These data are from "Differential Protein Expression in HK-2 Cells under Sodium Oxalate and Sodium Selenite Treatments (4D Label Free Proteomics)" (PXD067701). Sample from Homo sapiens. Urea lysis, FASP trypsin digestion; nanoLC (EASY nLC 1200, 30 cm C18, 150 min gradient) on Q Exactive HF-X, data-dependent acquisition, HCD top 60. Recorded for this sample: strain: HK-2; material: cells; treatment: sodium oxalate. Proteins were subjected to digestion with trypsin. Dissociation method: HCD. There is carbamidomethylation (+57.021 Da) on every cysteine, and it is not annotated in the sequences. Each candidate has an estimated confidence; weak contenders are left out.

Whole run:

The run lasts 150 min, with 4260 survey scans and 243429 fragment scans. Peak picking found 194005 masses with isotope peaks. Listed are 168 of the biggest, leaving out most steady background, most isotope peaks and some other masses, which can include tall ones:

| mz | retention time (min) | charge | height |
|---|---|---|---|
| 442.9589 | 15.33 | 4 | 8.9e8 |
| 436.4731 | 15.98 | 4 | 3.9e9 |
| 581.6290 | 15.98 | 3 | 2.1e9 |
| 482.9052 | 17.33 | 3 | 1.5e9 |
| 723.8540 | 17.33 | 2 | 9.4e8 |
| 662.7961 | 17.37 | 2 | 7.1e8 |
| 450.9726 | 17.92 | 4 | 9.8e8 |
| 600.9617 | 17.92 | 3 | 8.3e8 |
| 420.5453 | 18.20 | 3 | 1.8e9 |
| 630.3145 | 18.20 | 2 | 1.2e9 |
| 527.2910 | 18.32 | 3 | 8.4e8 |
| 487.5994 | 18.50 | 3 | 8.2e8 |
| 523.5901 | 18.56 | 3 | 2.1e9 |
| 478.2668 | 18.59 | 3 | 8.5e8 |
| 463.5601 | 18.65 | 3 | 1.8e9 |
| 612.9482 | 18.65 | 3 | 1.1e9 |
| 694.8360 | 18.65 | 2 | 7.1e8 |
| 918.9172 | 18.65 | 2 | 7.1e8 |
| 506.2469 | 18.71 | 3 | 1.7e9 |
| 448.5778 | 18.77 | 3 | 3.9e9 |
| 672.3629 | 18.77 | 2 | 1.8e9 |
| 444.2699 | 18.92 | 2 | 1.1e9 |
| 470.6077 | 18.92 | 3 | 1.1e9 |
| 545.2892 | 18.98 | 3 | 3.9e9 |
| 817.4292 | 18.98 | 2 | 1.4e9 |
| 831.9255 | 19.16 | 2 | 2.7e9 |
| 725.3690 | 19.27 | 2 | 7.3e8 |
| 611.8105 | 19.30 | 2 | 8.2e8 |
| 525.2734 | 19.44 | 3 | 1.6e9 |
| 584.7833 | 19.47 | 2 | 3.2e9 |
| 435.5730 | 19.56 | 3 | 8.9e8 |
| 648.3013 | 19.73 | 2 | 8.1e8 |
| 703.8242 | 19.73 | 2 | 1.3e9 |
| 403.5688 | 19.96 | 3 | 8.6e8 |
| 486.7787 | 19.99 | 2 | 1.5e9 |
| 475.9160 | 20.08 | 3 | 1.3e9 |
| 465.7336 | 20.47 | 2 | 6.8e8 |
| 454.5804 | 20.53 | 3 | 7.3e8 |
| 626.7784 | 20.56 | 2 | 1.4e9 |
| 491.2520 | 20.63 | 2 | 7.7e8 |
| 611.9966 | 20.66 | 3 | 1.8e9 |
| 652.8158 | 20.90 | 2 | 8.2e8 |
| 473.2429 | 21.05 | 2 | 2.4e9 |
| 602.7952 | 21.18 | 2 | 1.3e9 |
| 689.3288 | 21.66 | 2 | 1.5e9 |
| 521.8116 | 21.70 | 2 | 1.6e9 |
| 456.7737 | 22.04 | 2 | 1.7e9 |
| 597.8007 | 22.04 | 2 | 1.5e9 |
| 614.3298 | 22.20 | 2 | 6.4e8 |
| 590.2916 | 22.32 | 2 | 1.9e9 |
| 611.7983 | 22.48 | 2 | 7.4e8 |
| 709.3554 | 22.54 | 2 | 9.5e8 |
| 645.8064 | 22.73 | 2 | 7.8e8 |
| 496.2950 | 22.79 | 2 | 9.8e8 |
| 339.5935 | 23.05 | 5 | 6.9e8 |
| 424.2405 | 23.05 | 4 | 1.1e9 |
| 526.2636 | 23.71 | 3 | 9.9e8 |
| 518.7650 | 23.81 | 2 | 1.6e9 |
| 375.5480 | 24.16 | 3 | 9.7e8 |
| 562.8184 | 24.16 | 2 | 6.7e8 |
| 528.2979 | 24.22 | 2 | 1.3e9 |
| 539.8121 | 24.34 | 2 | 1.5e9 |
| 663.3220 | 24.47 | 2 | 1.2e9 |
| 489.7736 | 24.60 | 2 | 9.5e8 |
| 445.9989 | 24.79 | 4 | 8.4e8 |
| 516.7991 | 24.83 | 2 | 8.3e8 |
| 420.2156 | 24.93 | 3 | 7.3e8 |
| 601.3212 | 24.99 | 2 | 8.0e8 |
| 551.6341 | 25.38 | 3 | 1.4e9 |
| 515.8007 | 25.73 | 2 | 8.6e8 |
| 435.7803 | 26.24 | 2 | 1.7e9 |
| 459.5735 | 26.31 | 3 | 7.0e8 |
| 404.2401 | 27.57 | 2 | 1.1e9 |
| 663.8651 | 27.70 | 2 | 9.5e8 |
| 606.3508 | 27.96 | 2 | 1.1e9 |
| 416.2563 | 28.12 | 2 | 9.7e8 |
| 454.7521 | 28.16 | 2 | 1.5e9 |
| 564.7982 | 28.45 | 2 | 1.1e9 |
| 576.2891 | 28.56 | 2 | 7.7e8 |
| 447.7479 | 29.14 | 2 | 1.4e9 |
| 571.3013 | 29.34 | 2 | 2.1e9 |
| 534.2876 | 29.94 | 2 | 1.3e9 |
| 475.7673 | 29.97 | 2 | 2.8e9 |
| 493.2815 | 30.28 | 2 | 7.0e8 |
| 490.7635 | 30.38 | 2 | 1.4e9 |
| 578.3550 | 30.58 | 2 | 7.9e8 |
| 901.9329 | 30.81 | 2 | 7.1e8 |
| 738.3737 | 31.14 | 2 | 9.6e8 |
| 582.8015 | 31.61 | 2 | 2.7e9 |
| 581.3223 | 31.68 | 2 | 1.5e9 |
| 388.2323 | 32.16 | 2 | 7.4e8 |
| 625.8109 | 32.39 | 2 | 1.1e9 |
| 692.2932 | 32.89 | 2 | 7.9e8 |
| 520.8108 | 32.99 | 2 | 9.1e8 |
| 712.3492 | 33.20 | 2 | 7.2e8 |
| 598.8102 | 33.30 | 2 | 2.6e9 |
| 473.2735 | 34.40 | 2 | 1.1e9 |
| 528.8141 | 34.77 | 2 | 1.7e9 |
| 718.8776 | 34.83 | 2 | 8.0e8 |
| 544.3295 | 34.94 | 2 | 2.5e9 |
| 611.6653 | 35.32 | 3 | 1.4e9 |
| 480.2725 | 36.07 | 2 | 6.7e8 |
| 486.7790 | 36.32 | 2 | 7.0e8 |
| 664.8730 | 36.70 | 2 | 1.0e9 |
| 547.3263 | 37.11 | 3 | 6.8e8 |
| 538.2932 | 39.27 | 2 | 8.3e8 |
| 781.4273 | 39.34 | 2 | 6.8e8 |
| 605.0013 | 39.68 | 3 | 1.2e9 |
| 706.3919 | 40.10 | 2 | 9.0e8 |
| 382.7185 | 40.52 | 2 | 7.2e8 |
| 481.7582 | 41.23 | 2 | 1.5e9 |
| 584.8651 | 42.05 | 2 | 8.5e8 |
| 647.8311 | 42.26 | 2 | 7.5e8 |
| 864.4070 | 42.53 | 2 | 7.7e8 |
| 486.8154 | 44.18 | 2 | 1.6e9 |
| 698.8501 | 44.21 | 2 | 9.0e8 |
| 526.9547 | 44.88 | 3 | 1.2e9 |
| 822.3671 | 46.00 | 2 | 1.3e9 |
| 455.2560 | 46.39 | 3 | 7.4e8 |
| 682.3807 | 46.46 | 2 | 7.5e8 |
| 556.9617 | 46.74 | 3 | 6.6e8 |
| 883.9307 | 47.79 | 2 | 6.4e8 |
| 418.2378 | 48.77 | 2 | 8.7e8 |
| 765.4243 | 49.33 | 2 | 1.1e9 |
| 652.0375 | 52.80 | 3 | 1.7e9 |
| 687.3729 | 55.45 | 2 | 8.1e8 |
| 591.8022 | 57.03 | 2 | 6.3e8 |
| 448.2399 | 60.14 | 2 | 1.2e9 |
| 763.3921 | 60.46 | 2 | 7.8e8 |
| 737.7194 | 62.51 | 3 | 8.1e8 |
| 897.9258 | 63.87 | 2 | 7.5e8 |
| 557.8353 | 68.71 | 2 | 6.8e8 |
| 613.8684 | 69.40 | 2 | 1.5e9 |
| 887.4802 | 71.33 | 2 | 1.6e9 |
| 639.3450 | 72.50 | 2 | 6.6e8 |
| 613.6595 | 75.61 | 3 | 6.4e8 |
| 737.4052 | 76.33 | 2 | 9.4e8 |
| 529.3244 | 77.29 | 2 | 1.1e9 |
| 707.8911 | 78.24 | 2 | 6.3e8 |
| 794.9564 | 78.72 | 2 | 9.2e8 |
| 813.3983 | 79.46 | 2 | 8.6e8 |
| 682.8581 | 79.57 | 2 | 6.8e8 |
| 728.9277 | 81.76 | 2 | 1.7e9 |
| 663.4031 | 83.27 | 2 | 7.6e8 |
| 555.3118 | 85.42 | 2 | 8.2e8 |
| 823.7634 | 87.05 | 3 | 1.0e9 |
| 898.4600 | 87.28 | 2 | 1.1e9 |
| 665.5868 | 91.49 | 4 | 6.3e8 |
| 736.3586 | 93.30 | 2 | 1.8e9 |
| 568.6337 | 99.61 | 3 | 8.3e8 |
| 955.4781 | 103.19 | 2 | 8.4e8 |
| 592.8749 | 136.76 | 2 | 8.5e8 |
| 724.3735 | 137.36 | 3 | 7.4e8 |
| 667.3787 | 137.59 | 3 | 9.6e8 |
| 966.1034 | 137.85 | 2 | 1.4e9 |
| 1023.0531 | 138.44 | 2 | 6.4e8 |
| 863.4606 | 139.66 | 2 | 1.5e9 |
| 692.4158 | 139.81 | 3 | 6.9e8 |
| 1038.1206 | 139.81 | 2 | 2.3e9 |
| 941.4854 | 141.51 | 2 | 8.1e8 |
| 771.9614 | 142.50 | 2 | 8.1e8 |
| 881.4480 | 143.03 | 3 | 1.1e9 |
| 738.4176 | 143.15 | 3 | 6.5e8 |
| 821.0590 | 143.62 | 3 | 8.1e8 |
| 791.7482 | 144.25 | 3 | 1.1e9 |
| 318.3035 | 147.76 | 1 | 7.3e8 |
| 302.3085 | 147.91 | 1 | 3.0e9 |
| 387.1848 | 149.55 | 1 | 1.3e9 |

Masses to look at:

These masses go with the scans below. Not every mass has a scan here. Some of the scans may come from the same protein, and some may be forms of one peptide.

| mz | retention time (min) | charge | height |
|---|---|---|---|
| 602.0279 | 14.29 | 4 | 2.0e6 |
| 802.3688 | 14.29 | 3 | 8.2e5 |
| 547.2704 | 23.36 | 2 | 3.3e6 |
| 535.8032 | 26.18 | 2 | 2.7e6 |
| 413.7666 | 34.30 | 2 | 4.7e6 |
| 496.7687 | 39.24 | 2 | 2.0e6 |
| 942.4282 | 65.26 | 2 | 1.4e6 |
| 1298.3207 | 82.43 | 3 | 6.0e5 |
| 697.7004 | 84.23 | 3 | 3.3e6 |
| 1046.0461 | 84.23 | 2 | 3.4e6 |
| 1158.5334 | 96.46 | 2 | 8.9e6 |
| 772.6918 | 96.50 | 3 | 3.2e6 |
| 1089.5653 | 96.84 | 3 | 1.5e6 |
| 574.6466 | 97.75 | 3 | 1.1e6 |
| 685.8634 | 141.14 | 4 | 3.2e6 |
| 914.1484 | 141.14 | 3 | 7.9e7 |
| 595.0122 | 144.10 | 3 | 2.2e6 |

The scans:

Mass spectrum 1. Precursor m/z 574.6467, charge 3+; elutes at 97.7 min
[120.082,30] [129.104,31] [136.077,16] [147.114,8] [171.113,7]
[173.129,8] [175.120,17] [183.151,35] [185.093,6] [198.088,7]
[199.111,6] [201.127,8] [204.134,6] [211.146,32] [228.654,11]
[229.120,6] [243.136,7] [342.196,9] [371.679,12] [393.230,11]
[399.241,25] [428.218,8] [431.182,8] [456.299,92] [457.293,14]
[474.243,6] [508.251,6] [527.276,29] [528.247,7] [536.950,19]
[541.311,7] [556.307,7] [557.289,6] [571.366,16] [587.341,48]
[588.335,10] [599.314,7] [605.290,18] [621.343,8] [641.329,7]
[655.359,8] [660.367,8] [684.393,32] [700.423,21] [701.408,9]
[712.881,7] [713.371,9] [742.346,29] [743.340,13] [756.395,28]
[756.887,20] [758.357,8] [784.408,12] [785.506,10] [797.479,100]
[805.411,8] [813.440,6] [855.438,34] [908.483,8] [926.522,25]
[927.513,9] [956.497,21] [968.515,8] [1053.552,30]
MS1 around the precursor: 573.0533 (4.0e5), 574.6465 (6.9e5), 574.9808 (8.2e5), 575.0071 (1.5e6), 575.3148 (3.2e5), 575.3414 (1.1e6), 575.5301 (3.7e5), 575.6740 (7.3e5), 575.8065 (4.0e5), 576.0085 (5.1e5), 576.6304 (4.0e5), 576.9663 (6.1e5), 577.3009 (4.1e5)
Proposed sequence: LPSDLDLLLHMNNAR
Estimated probability: 99%
Source protein: Protein THEM6 (THEM6, Q8WUY1)
Fragment matches:
  175.120 y(1)
  183.151 a(2)
  211.146 b(2)
  371.679 y(6)^2
  428.218 y(7)^2
  431.182 int. SDLD
  474.243 y(4)
  536.950 y(14)^3
  541.311 y(9)^2
  605.290 y(5)
  641.329 b(6)
  655.359 y(11)^2
  712.881 y(12)^2
  742.346 y(6)
  756.395 y(13)^2
  855.438 y(7)
  968.515 y(8)

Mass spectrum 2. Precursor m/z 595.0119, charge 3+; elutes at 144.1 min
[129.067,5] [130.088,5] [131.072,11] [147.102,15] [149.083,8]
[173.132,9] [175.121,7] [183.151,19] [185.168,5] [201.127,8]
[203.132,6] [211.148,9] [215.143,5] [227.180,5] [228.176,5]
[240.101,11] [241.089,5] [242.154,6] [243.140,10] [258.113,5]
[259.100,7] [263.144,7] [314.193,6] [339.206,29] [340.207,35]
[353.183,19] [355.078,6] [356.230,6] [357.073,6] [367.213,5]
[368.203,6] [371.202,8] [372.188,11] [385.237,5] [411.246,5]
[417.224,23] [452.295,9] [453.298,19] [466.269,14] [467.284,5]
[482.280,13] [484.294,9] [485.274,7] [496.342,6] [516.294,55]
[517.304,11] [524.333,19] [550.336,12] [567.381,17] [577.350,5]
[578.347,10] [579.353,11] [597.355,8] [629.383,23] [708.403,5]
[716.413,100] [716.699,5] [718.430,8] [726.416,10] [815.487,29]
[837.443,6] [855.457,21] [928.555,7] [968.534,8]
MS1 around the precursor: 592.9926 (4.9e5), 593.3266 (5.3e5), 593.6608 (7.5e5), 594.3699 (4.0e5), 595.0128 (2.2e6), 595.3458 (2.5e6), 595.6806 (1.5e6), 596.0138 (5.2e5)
Proposed sequence: EQLLLEELVSLVNQR
Estimated probability: 99%
Source protein: EH domain-binding protein 1-like protein 1 (EHBP1L1, Q8N3D4)
Fragment matches:
  173.132 int. SL-CO
  175.121 y(1)
  201.127 int. SL
  227.180 int. LL
  240.101 b(2)-H2O
  241.089 b(2)-NH3
  242.154 int. QL
  258.113 b(2)
  353.183 b(3)-H2O
  371.202 b(3)
  417.224 y(3)
  466.269 b(4)-H2O
  516.294 y(4)
  579.353 b(5)-H2O
  597.355 b(5)
  629.383 y(5)
  708.403 b(6)-H2O
  716.413 y(6)
  726.416 b(6)
  815.487 y(7)
  837.443 b(7)-H2O
  855.457 b(7)
  928.555 y(8)
  968.534 b(8)

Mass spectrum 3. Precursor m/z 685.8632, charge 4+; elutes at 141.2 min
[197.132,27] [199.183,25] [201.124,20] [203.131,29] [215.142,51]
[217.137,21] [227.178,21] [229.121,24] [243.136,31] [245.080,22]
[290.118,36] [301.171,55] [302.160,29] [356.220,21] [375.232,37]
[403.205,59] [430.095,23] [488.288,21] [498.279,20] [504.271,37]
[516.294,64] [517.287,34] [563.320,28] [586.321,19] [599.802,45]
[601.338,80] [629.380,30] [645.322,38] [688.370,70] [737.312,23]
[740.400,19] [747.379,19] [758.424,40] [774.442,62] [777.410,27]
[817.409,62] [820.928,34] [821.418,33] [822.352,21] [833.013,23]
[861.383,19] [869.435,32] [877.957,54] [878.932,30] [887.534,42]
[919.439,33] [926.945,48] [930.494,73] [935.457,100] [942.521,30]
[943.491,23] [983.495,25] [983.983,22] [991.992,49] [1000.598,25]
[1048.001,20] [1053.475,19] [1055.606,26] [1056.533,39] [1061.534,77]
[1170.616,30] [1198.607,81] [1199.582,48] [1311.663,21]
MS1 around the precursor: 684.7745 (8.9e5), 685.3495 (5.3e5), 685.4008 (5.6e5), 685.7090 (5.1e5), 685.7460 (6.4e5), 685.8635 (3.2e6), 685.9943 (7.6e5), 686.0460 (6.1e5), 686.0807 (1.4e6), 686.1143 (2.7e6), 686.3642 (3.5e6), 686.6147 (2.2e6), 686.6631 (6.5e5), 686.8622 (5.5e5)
Proposed sequence: ITGMLLEIDNSELLHMLESPESLR
Estimated probability: 99%
Source protein: Polyadenylate-binding protein 1 (PABPC1, P11940) (or a close relative)
Fragment matches:
  197.132 b(2)-H2O
  199.183 int. LL-CO
  201.124 int. SL
  215.142 b(2)
  227.178 int. LL
  229.121 int. ID
  243.136 int. LE
  290.118 int. TGM
  301.171 y(5)^2
  356.220 int. LLE
  375.232 y(3)
  403.205 b(4)
  498.279 b(5)-H2O
  504.271 y(4)
  516.294 b(5)
  599.802 y(10)^2
  601.338 y(5)
  629.380 b(6)
  688.370 y(6)
  740.400 b(7)-H2O
  758.424 b(7)
  777.410 y(13)^2
  817.409 y(7)
  820.928 y(14)^2
  869.435 y(15)-NH3^2
  877.957 y(15)^2
  926.945 y(16)-NH3^2
  930.494 y(8)
  935.457 y(16)^2
  983.495 y(17)-NH3^2
  991.992 y(17)^2
  1048.001 y(18)-NH3^2
  1056.533 y(18)^2
  1061.534 y(9)
  1198.607 y(10)
  1311.663 y(11)

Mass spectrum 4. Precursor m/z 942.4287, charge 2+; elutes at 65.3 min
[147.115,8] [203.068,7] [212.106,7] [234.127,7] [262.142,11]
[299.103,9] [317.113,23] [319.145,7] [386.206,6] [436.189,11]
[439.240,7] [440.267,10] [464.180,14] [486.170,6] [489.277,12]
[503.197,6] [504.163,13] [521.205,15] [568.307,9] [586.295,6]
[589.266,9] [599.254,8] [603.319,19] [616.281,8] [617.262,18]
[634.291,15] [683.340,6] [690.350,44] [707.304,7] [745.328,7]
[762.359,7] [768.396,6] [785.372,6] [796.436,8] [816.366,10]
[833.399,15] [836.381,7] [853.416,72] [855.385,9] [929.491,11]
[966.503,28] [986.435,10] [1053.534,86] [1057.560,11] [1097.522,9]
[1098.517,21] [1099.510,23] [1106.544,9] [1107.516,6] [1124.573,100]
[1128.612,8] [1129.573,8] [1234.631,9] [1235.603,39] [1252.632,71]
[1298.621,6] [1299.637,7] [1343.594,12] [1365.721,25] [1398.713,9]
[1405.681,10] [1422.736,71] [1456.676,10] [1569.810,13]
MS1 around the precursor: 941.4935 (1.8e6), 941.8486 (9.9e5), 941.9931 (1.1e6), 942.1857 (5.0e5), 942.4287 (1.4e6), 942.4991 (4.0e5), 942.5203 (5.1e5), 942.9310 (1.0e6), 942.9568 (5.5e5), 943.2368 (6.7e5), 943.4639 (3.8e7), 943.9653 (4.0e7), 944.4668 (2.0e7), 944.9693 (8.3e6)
Proposed sequence: NPSELDELMSEEAYEK
Estimated probability: 60%
Source protein: Glycine cleavage system H protein, mitochondrial (GCSH, P23434), if the peptide is right
Fragment matches:
  147.115 y(1)
  212.106 b(2)
  855.385 y(7)
  986.435 y(8)
  1099.510 y(9)
  1343.594 y(11)
  1456.676 y(12)

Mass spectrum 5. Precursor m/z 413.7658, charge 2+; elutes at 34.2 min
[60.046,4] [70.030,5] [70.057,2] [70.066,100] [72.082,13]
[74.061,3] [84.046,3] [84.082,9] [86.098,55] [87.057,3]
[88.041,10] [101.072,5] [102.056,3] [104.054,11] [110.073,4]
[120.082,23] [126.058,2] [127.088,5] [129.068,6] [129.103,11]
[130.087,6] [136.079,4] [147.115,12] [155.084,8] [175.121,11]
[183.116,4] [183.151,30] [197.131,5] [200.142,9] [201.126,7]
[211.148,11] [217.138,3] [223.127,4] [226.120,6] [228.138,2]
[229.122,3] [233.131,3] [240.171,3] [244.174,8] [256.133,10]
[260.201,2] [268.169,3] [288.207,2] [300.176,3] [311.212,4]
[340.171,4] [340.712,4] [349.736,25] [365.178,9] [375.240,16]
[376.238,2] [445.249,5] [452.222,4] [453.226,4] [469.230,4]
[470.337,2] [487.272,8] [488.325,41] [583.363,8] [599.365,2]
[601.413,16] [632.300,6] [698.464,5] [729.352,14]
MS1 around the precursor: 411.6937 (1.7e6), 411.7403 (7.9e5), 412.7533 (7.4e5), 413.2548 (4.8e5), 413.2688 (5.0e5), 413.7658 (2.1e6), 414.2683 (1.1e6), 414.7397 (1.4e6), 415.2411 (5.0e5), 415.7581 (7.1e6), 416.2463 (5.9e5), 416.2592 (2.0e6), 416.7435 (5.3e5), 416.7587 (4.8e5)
Proposed sequence: AGPILSIR
Estimated probability: 99%
Source protein: Polyadenylate-binding protein 1 (PABPC1, P11940) (or a close relative)
Fragment matches:
  60.046 S immonium
  70.066 P immonium
  86.098 L/I immonium
  101.072 a(2)
  127.088 int. GP-CO
  129.068 b(2)
  155.084 int. GP
  175.121 y(1)
  183.116 int. LS-H2O
  183.151 int. PI-CO
  201.126 int. LS
  211.148 int. PI
  226.120 b(3)
  268.169 int. GPI
  288.207 y(2)
  349.736 y(6)^2
  375.240 y(3)
  488.325 y(4)
  601.413 y(5)
  698.464 y(6)

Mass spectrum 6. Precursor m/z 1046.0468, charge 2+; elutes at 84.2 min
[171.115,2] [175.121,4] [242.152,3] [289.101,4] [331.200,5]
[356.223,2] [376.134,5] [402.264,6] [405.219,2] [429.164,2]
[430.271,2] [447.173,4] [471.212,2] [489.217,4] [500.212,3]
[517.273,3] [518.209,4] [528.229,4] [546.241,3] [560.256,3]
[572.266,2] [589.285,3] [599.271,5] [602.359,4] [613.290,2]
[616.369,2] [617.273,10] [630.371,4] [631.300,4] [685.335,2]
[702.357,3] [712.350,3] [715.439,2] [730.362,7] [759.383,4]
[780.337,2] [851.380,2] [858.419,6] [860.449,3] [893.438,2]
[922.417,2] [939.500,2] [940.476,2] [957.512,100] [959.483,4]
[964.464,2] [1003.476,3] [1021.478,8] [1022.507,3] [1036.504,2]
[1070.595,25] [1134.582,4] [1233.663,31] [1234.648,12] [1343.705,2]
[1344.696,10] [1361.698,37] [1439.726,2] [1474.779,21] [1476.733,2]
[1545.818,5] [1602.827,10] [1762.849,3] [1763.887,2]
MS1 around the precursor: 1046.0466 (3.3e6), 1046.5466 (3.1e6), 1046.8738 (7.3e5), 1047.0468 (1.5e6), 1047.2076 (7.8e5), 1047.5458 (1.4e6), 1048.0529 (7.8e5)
Proposed sequence: VAASCGAIQYIPTELDQVR
Estimated probability: 99%
Source protein: Eukaryotic translation initiation factor 3 subunit M (EIF3M, Q7L2H7)
Fragment matches:
  171.115 b(2)
  175.121 y(1)
  242.152 b(3)
  289.101 int. CGA
  376.134 int. ASCG
  405.219 int. IQY
  471.212 b(5)-H2O
  489.217 b(5)
  517.273 y(4)
  528.229 b(6)-H2O
  546.241 b(6)
  589.285 a(7)
  599.271 b(7)-H2O
  617.273 b(7)
  630.371 y(5)
  712.350 b(8)-H2O
  730.362 b(8)
  858.419 b(9)
  860.449 y(7)
  939.500 y(8)-H2O
  940.476 y(8)-NH3
  957.512 y(8)
  1003.476 b(10)-H2O
  1021.478 b(10)
  1070.595 y(9)
  1134.582 b(11)
  1233.663 y(10)
  1343.705 y(11)-H2O
  1344.696 y(11)-NH3
  1361.698 y(11)
  1474.779 y(12)
  1545.818 y(13)
  1602.827 y(14)
  1762.849 y(15)

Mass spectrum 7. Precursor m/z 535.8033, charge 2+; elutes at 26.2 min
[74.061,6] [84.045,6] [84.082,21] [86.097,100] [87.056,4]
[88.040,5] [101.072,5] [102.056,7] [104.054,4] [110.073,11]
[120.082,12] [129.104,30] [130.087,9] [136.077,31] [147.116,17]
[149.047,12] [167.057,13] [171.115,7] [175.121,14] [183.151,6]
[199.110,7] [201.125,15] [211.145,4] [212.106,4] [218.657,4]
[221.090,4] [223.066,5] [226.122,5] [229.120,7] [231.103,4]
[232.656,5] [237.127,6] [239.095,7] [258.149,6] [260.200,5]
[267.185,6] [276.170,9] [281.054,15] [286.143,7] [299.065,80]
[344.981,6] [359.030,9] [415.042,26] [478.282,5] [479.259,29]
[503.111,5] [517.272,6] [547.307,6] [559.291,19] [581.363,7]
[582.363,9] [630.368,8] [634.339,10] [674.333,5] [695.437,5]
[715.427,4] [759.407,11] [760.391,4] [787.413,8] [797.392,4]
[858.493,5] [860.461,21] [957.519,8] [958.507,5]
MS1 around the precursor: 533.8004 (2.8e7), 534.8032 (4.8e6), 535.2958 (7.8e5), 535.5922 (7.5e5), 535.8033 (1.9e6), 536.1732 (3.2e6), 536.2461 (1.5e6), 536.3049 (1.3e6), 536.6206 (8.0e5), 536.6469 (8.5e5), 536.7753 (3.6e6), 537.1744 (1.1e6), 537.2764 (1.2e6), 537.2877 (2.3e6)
Relative to scan 6, the neutral mass is about 1020.49 Da lighter. Recurring here: that scan's y(1), y(4), y(5), y(7) and y(8).
Proposed sequence: IPTELDQVR
Estimated probability: 99%
Source protein: Eukaryotic translation initiation factor 3 subunit M (EIF3M, Q7L2H7)
Fragment matches:
  74.061 T immonium
  84.045 E-H2O immonium
  86.097 L/I immonium
  88.040 D immonium
  101.072 Q immonium
  102.056 E immonium
  175.121 y(1)
  183.151 a(2)
  211.145 b(2)
  479.259 y(8)^2
  517.272 y(4)
  630.368 y(5)
  759.407 y(6)
  797.392 b(7)
  860.461 y(7)
  957.519 y(8)

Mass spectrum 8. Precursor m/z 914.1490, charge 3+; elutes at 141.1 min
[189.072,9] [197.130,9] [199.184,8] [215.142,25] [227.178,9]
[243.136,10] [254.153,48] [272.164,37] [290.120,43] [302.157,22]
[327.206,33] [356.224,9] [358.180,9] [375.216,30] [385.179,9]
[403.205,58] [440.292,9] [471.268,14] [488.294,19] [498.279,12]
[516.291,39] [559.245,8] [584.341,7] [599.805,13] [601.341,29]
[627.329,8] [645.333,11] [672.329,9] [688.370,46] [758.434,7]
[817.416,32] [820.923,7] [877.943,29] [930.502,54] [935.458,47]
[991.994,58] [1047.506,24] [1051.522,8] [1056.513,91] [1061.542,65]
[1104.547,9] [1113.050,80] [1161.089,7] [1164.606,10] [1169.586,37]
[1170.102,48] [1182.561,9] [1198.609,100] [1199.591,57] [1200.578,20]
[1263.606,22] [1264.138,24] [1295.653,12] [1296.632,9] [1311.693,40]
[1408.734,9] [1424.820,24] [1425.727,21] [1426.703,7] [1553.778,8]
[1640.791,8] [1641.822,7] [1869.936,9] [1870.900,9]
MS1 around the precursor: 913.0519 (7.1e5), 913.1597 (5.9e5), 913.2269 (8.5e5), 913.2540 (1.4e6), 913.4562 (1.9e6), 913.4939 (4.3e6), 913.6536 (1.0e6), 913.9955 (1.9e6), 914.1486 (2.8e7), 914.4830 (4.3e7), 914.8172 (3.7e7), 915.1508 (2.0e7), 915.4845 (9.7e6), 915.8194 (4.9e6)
The same neutral mass as scan 3, in a different charge state and at about the same time. Shared peaks include that scan's y(9), y(10), y(10)^2, y(14)^2, y(15)^2, y(16)^2, y(17)^2 and y(18)^2.
Proposed sequence: ITGMLLEIDNSELLHMLESPESLR
Estimated probability: 99%
Source protein: Polyadenylate-binding protein 1 (PABPC1, P11940) (or a close relative)
Fragment matches:
  189.072 int. GM
  197.130 b(2)-H2O
  199.184 int. LL-CO
  215.142 b(2)
  227.178 int. LL
  243.136 int. LE
  254.153 b(3)-H2O
  272.164 b(3)
  290.120 int. TGM
  302.157 int. GML
  356.224 int. LLE
  403.205 b(4)
  488.294 a(5)
  498.279 b(5)-H2O
  516.291 b(5)
  599.805 y(10)^2
  601.341 y(5)
  688.370 y(6)
  758.434 b(7)
  817.416 y(7)
  820.923 y(14)^2
  877.943 y(15)^2
  930.502 y(8)
  935.458 y(16)^2
  991.994 y(17)^2
  1047.506 y(18)-H2O^2
  1056.513 y(18)^2
  1061.542 y(9)
  1104.547 y(19)-NH3^2
  1113.050 y(19)^2
  1161.089 y(20)-NH3^2
  1169.586 y(20)^2
  1198.609 y(10)
  1311.693 y(11)
  1553.778 y(13)
  1869.936 y(16)

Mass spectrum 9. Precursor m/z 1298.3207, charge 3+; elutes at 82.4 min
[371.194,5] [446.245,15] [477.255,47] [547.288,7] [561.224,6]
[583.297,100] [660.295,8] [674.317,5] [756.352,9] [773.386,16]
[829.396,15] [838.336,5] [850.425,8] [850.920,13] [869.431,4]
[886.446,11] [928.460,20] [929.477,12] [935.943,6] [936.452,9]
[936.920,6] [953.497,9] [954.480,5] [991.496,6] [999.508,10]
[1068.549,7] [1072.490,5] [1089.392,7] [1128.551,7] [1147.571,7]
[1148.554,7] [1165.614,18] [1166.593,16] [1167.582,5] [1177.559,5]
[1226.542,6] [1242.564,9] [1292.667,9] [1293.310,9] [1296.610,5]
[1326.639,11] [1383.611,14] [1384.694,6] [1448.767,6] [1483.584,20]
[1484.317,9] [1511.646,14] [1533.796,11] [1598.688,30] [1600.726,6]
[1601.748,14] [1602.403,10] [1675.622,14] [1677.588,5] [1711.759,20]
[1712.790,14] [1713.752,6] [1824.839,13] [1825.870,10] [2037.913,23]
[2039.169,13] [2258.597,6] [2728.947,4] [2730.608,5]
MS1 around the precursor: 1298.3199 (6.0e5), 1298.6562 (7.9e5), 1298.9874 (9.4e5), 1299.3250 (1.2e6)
Proposed sequence: SEGTFGIHVAENPSIQLLEGNPGPPADPDGGPRPQADR
Estimated probability: 90%
Source protein: Mitochondrial antiviral-signaling protein (MAVS, Q7Z434)
Fragment matches:
  477.255 y(9)^2
  561.224 b(6)-H2O
  583.297 y(11)^2
  674.317 b(7)-H2O
  773.386 y(15)^2
  829.396 b(8)
  850.425 y(17)^2
  850.920 y(17)^2 isotope
  928.460 b(9)
  935.943 y(19)^2
  936.452 y(9)-NH3
  953.497 y(9)
  999.508 b(10)
  1068.549 y(10)
  1128.551 b(11)
  1147.571 y(11)-H2O
  1148.554 y(11)-NH3
  1242.564 b(12)

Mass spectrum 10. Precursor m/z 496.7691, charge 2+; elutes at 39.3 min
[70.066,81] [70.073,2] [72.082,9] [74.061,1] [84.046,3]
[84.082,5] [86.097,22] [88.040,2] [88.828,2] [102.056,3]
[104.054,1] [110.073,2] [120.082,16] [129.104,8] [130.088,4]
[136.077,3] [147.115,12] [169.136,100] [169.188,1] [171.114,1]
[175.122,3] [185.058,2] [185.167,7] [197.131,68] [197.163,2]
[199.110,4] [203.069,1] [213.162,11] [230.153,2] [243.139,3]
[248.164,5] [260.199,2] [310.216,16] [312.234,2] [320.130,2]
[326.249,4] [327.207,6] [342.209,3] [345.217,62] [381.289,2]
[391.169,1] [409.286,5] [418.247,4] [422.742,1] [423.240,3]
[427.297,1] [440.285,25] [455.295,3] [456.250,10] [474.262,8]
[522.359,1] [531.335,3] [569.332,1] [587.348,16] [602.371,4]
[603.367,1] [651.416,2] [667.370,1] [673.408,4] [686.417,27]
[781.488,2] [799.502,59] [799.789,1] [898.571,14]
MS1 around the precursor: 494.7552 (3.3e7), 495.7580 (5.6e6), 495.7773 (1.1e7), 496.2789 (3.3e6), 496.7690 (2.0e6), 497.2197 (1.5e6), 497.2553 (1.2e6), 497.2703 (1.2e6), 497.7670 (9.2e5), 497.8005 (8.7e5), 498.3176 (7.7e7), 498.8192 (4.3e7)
Proposed sequence: DGFAALGVSR
Estimated probability: 60%
Source protein: EH domain-binding protein 1-like protein 1 (EHBP1L1, Q8N3D4), if the peptide is right
Fragment matches:
  72.082 V immonium
  86.097 L/I immonium
  88.040 a(1)
  120.082 F immonium
  175.122 y(1)
  320.130 b(3)
  391.169 b(4)
  418.247 y(4)
  531.335 y(5)
  602.371 y(6)
  673.408 y(7)

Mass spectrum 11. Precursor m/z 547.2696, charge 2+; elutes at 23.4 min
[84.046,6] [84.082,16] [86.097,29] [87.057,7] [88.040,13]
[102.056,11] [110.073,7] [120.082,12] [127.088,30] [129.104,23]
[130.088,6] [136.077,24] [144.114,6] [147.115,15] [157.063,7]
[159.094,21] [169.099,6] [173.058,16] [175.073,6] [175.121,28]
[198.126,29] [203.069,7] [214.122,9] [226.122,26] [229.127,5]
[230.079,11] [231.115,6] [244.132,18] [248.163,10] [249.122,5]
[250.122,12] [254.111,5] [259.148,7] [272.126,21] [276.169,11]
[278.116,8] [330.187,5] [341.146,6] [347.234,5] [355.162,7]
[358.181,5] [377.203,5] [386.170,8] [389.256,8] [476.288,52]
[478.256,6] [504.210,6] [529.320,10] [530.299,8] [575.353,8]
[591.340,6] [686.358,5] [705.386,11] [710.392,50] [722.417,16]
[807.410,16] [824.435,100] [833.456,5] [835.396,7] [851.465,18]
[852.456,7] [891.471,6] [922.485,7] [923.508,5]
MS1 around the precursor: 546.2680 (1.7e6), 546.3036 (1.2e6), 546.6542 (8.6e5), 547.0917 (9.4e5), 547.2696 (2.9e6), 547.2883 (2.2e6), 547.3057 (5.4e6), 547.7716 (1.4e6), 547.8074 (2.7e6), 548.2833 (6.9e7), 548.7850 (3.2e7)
Proposed sequence: SDWNLTTEK
Estimated probability: 90%
Source protein: Eukaryotic translation initiation factor 3 subunit M (EIF3M, Q7L2H7)
Fragment matches:
  84.046 E-H2O immonium
  84.082 K-NH3 immonium
  86.097 L/I immonium
  87.057 N immonium
  88.040 D immonium
  102.056 E immonium
  129.104 y(1)-H2O
  130.088 y(1)-NH3
  147.115 y(1)
  159.094 W immonium
  175.073 a(2)
  203.069 b(2)
  231.115 y(4)-NH3^2
  377.203 y(3)
  478.256 y(4)
  591.340 y(5)
  705.386 y(6)
  891.471 y(7)

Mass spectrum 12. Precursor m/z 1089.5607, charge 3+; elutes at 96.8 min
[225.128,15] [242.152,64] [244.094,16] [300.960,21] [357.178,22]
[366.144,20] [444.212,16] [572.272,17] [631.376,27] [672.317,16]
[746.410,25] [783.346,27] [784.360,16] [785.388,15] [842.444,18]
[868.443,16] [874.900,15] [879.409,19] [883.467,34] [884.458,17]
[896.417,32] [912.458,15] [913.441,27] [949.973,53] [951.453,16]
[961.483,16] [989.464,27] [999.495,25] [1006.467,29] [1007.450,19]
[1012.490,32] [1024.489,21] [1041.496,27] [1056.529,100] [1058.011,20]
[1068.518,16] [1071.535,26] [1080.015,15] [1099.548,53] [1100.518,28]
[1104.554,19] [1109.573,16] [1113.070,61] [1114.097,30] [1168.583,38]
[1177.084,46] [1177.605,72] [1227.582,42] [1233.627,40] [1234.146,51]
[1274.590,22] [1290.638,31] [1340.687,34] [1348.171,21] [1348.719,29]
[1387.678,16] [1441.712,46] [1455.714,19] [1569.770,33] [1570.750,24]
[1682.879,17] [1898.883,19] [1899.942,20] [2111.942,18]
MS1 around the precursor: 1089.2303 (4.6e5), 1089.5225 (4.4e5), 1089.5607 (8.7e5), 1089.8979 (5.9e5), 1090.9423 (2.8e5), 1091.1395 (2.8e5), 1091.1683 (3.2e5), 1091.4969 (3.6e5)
Proposed sequence: LQDSQNNLQ[Deamidated]INVSELQTLQSEHDTLLER
Estimated probability: 55%
Alternative assignments: LQDSQNNLQIN[Deamidated]VSELQTLQSEHDTLLER (40%)
Too few site-determining ions to place the modification firmly.
Source protein: GRIP and coiled-coil domain-containing protein 2 (GCC2, Q8IWJ2)
Fragment matches (top candidate):
  242.152 b(2)
  244.094 int. QD
  357.178 b(3)
  444.212 b(4)
  572.272 b(5)
  631.376 y(5)
  746.410 y(6)
  785.388 y(13)^2
  883.467 y(7)
  896.417 b(8)-NH3
  913.441 b(8)
  949.973 y(16)^2
  999.495 y(17)^2
  1012.490 y(8)
  1024.489 b(9)-H2O
  1056.529 y(18)^2
  1099.548 y(9)
  1104.554 y(19)-NH3^2
  1113.070 y(19)^2
  1168.583 y(20)-H2O^2
  1177.605 y(20)^2
  1227.582 y(10)
  1234.146 y(21)^2
  1340.687 y(11)
  1348.171 y(23)^2
  1441.712 y(12)
  1455.714 b(13)
  1569.770 y(13)
  1682.879 y(14)

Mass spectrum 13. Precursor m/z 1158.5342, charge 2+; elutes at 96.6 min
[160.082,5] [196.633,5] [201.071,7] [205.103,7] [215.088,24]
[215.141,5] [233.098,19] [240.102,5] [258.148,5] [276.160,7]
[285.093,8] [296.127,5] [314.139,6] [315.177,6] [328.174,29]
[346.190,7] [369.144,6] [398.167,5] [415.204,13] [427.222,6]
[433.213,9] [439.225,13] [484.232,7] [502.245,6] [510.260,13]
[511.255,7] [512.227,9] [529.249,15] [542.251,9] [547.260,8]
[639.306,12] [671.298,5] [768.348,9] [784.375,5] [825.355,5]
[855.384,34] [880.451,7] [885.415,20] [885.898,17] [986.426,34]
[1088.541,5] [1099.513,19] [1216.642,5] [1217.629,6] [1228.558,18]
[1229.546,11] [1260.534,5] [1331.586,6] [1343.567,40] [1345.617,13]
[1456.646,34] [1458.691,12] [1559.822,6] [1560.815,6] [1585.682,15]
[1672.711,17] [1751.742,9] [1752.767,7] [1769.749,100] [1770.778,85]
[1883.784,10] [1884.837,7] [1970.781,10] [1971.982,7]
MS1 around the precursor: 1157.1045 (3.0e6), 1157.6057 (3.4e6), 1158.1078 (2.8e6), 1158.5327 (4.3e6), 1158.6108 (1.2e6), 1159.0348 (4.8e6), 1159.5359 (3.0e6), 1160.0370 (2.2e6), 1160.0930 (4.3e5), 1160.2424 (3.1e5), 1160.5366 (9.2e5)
Proposed sequence: MTLSNPSELDELMSEEAYEK
Estimated probability: 99%
Source protein: Glycine cleavage system H protein, mitochondrial (GCSH, P23434)
Fragment matches:
  205.103 a(2)
  215.088 b(2)-H2O
  215.141 int. TL
  233.098 b(2)
  258.148 y(2)-H2O
  276.160 y(2)
  296.127 int. PSE-H2O
  314.139 int. PSE
  328.174 b(3)-H2O
  415.204 b(4)-H2O
  427.222 int. PSEL
  433.213 b(4)
  439.225 y(3)
  510.260 y(4)
  529.249 b(5)-H2O
  542.251 int. PSELD
  547.260 b(5)
  639.306 y(5)
  671.298 int. PSELDE
  768.348 y(6)
  855.384 y(7)
  885.415 y(15)^2
  986.426 y(8)
  1099.513 y(9)
  1228.558 y(10)
  1343.567 y(11)
  1456.646 y(12)
  1585.682 y(13)
  1672.711 y(14)
  1751.742 y(15)-H2O
  1752.767 y(15)-NH3

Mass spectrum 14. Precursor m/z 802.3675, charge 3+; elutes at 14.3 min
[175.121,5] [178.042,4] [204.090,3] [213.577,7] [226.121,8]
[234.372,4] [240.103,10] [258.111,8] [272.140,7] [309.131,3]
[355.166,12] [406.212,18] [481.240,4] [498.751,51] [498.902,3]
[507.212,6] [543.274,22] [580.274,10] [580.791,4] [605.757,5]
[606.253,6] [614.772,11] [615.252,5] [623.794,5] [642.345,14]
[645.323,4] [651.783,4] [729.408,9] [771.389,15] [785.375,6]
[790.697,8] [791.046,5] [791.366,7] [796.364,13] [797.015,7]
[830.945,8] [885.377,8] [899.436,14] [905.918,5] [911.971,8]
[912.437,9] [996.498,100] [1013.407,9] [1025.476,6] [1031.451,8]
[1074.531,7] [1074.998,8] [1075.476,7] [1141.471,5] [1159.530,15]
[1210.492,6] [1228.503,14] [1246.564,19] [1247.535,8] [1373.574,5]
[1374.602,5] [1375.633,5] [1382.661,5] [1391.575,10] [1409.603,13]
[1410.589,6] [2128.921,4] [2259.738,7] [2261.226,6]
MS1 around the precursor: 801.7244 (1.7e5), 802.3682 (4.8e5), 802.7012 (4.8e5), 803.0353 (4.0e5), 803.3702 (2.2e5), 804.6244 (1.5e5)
Proposed sequence: EQSSYHGNQQSYPQEVHGSSR
Estimated probability: 99%
Source protein: Transcription factor 20 (TCF20, Q9UGU0)
Fragment matches:
  175.121 y(1)
  226.121 int. PQ
  240.103 b(2)-H2O
  258.111 b(2)
  272.140 y(5)^2
  309.131 int. HGN
  355.166 int. PQE
  406.212 y(4)
  498.751 y(9)^2
  507.212 b(9)-H2O^2
  543.274 y(5)
  580.274 y(10)^2
  615.252 b(11)-NH3^2
  623.794 y(11)^2
  642.345 y(6)
  771.389 y(7)
  796.364 prec-H2O^3
  899.436 y(8)
  905.918 y(16)^2
  996.498 y(9)
  1013.407 b(9)-H2O
  1141.471 b(10)-H2O
  1159.530 y(10)
  1228.503 b(11)-H2O
  1246.564 y(11)
  1391.575 b(12)-H2O
  1409.603 b(12)

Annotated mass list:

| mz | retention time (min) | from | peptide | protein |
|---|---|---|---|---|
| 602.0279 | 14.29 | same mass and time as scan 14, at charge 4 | EQSSYHGNQQSYPQEVHGSSR | TCF20 |
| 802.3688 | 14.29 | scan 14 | EQSSYHGNQQSYPQEVHGSSR | TCF20 |
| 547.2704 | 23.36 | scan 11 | SDWNLTTEK | EIF3M |
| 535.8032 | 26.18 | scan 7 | IPTELDQVR | EIF3M |
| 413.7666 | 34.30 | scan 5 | AGPILSIR | PABPC1 (or a close relative) |
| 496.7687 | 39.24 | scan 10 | DGFAALGVSR (uncertain) | EHBP1L1, if the peptide is right |
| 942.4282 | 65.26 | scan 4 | NPSELDELMSEEAYEK (uncertain) | GCSH, if the peptide is right |
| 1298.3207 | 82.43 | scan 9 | SEGTFGIHVAENPSIQLLEGNPGPPADPDGGPRPQADR | MAVS |
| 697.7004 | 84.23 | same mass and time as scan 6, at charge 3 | VAASCGAIQYIPTELDQVR | EIF3M |
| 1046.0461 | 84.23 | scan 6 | VAASCGAIQYIPTELDQVR | EIF3M |
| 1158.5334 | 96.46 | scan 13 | MTLSNPSELDELMSEEAYEK | GCSH |
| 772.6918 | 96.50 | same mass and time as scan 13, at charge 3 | MTLSNPSELDELMSEEAYEK | GCSH |
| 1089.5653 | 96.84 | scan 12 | LQDSQNNLQ[Deamidated]INVSELQTLQSEHDTLLER (site uncertain) | GCC2 |
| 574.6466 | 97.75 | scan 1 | LPSDLDLLLHMNNAR | THEM6 |
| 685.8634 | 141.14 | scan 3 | ITGMLLEIDNSELLHMLESPESLR | PABPC1 (or a close relative) |
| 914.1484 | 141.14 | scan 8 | ITGMLLEIDNSELLHMLESPESLR | PABPC1 (or a close relative) |
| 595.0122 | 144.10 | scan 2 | EQLLLEELVSLVNQR | EHBP1L1 |

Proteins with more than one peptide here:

- Scans 3, 5 and 8: 2 peptides of Polyadenylate-binding protein 1 (PABPC1, P11940). These scans cover residues 34-41 and 581-604 of its 636 residues. Each could also come from a close relative.
- Scans 6, 7 and 11: 3 peptides of Eukaryotic translation initiation factor 3 subunit M (EIF3M, Q7L2H7). These scans cover residues 130-148 and 152-160 of its 374 residues.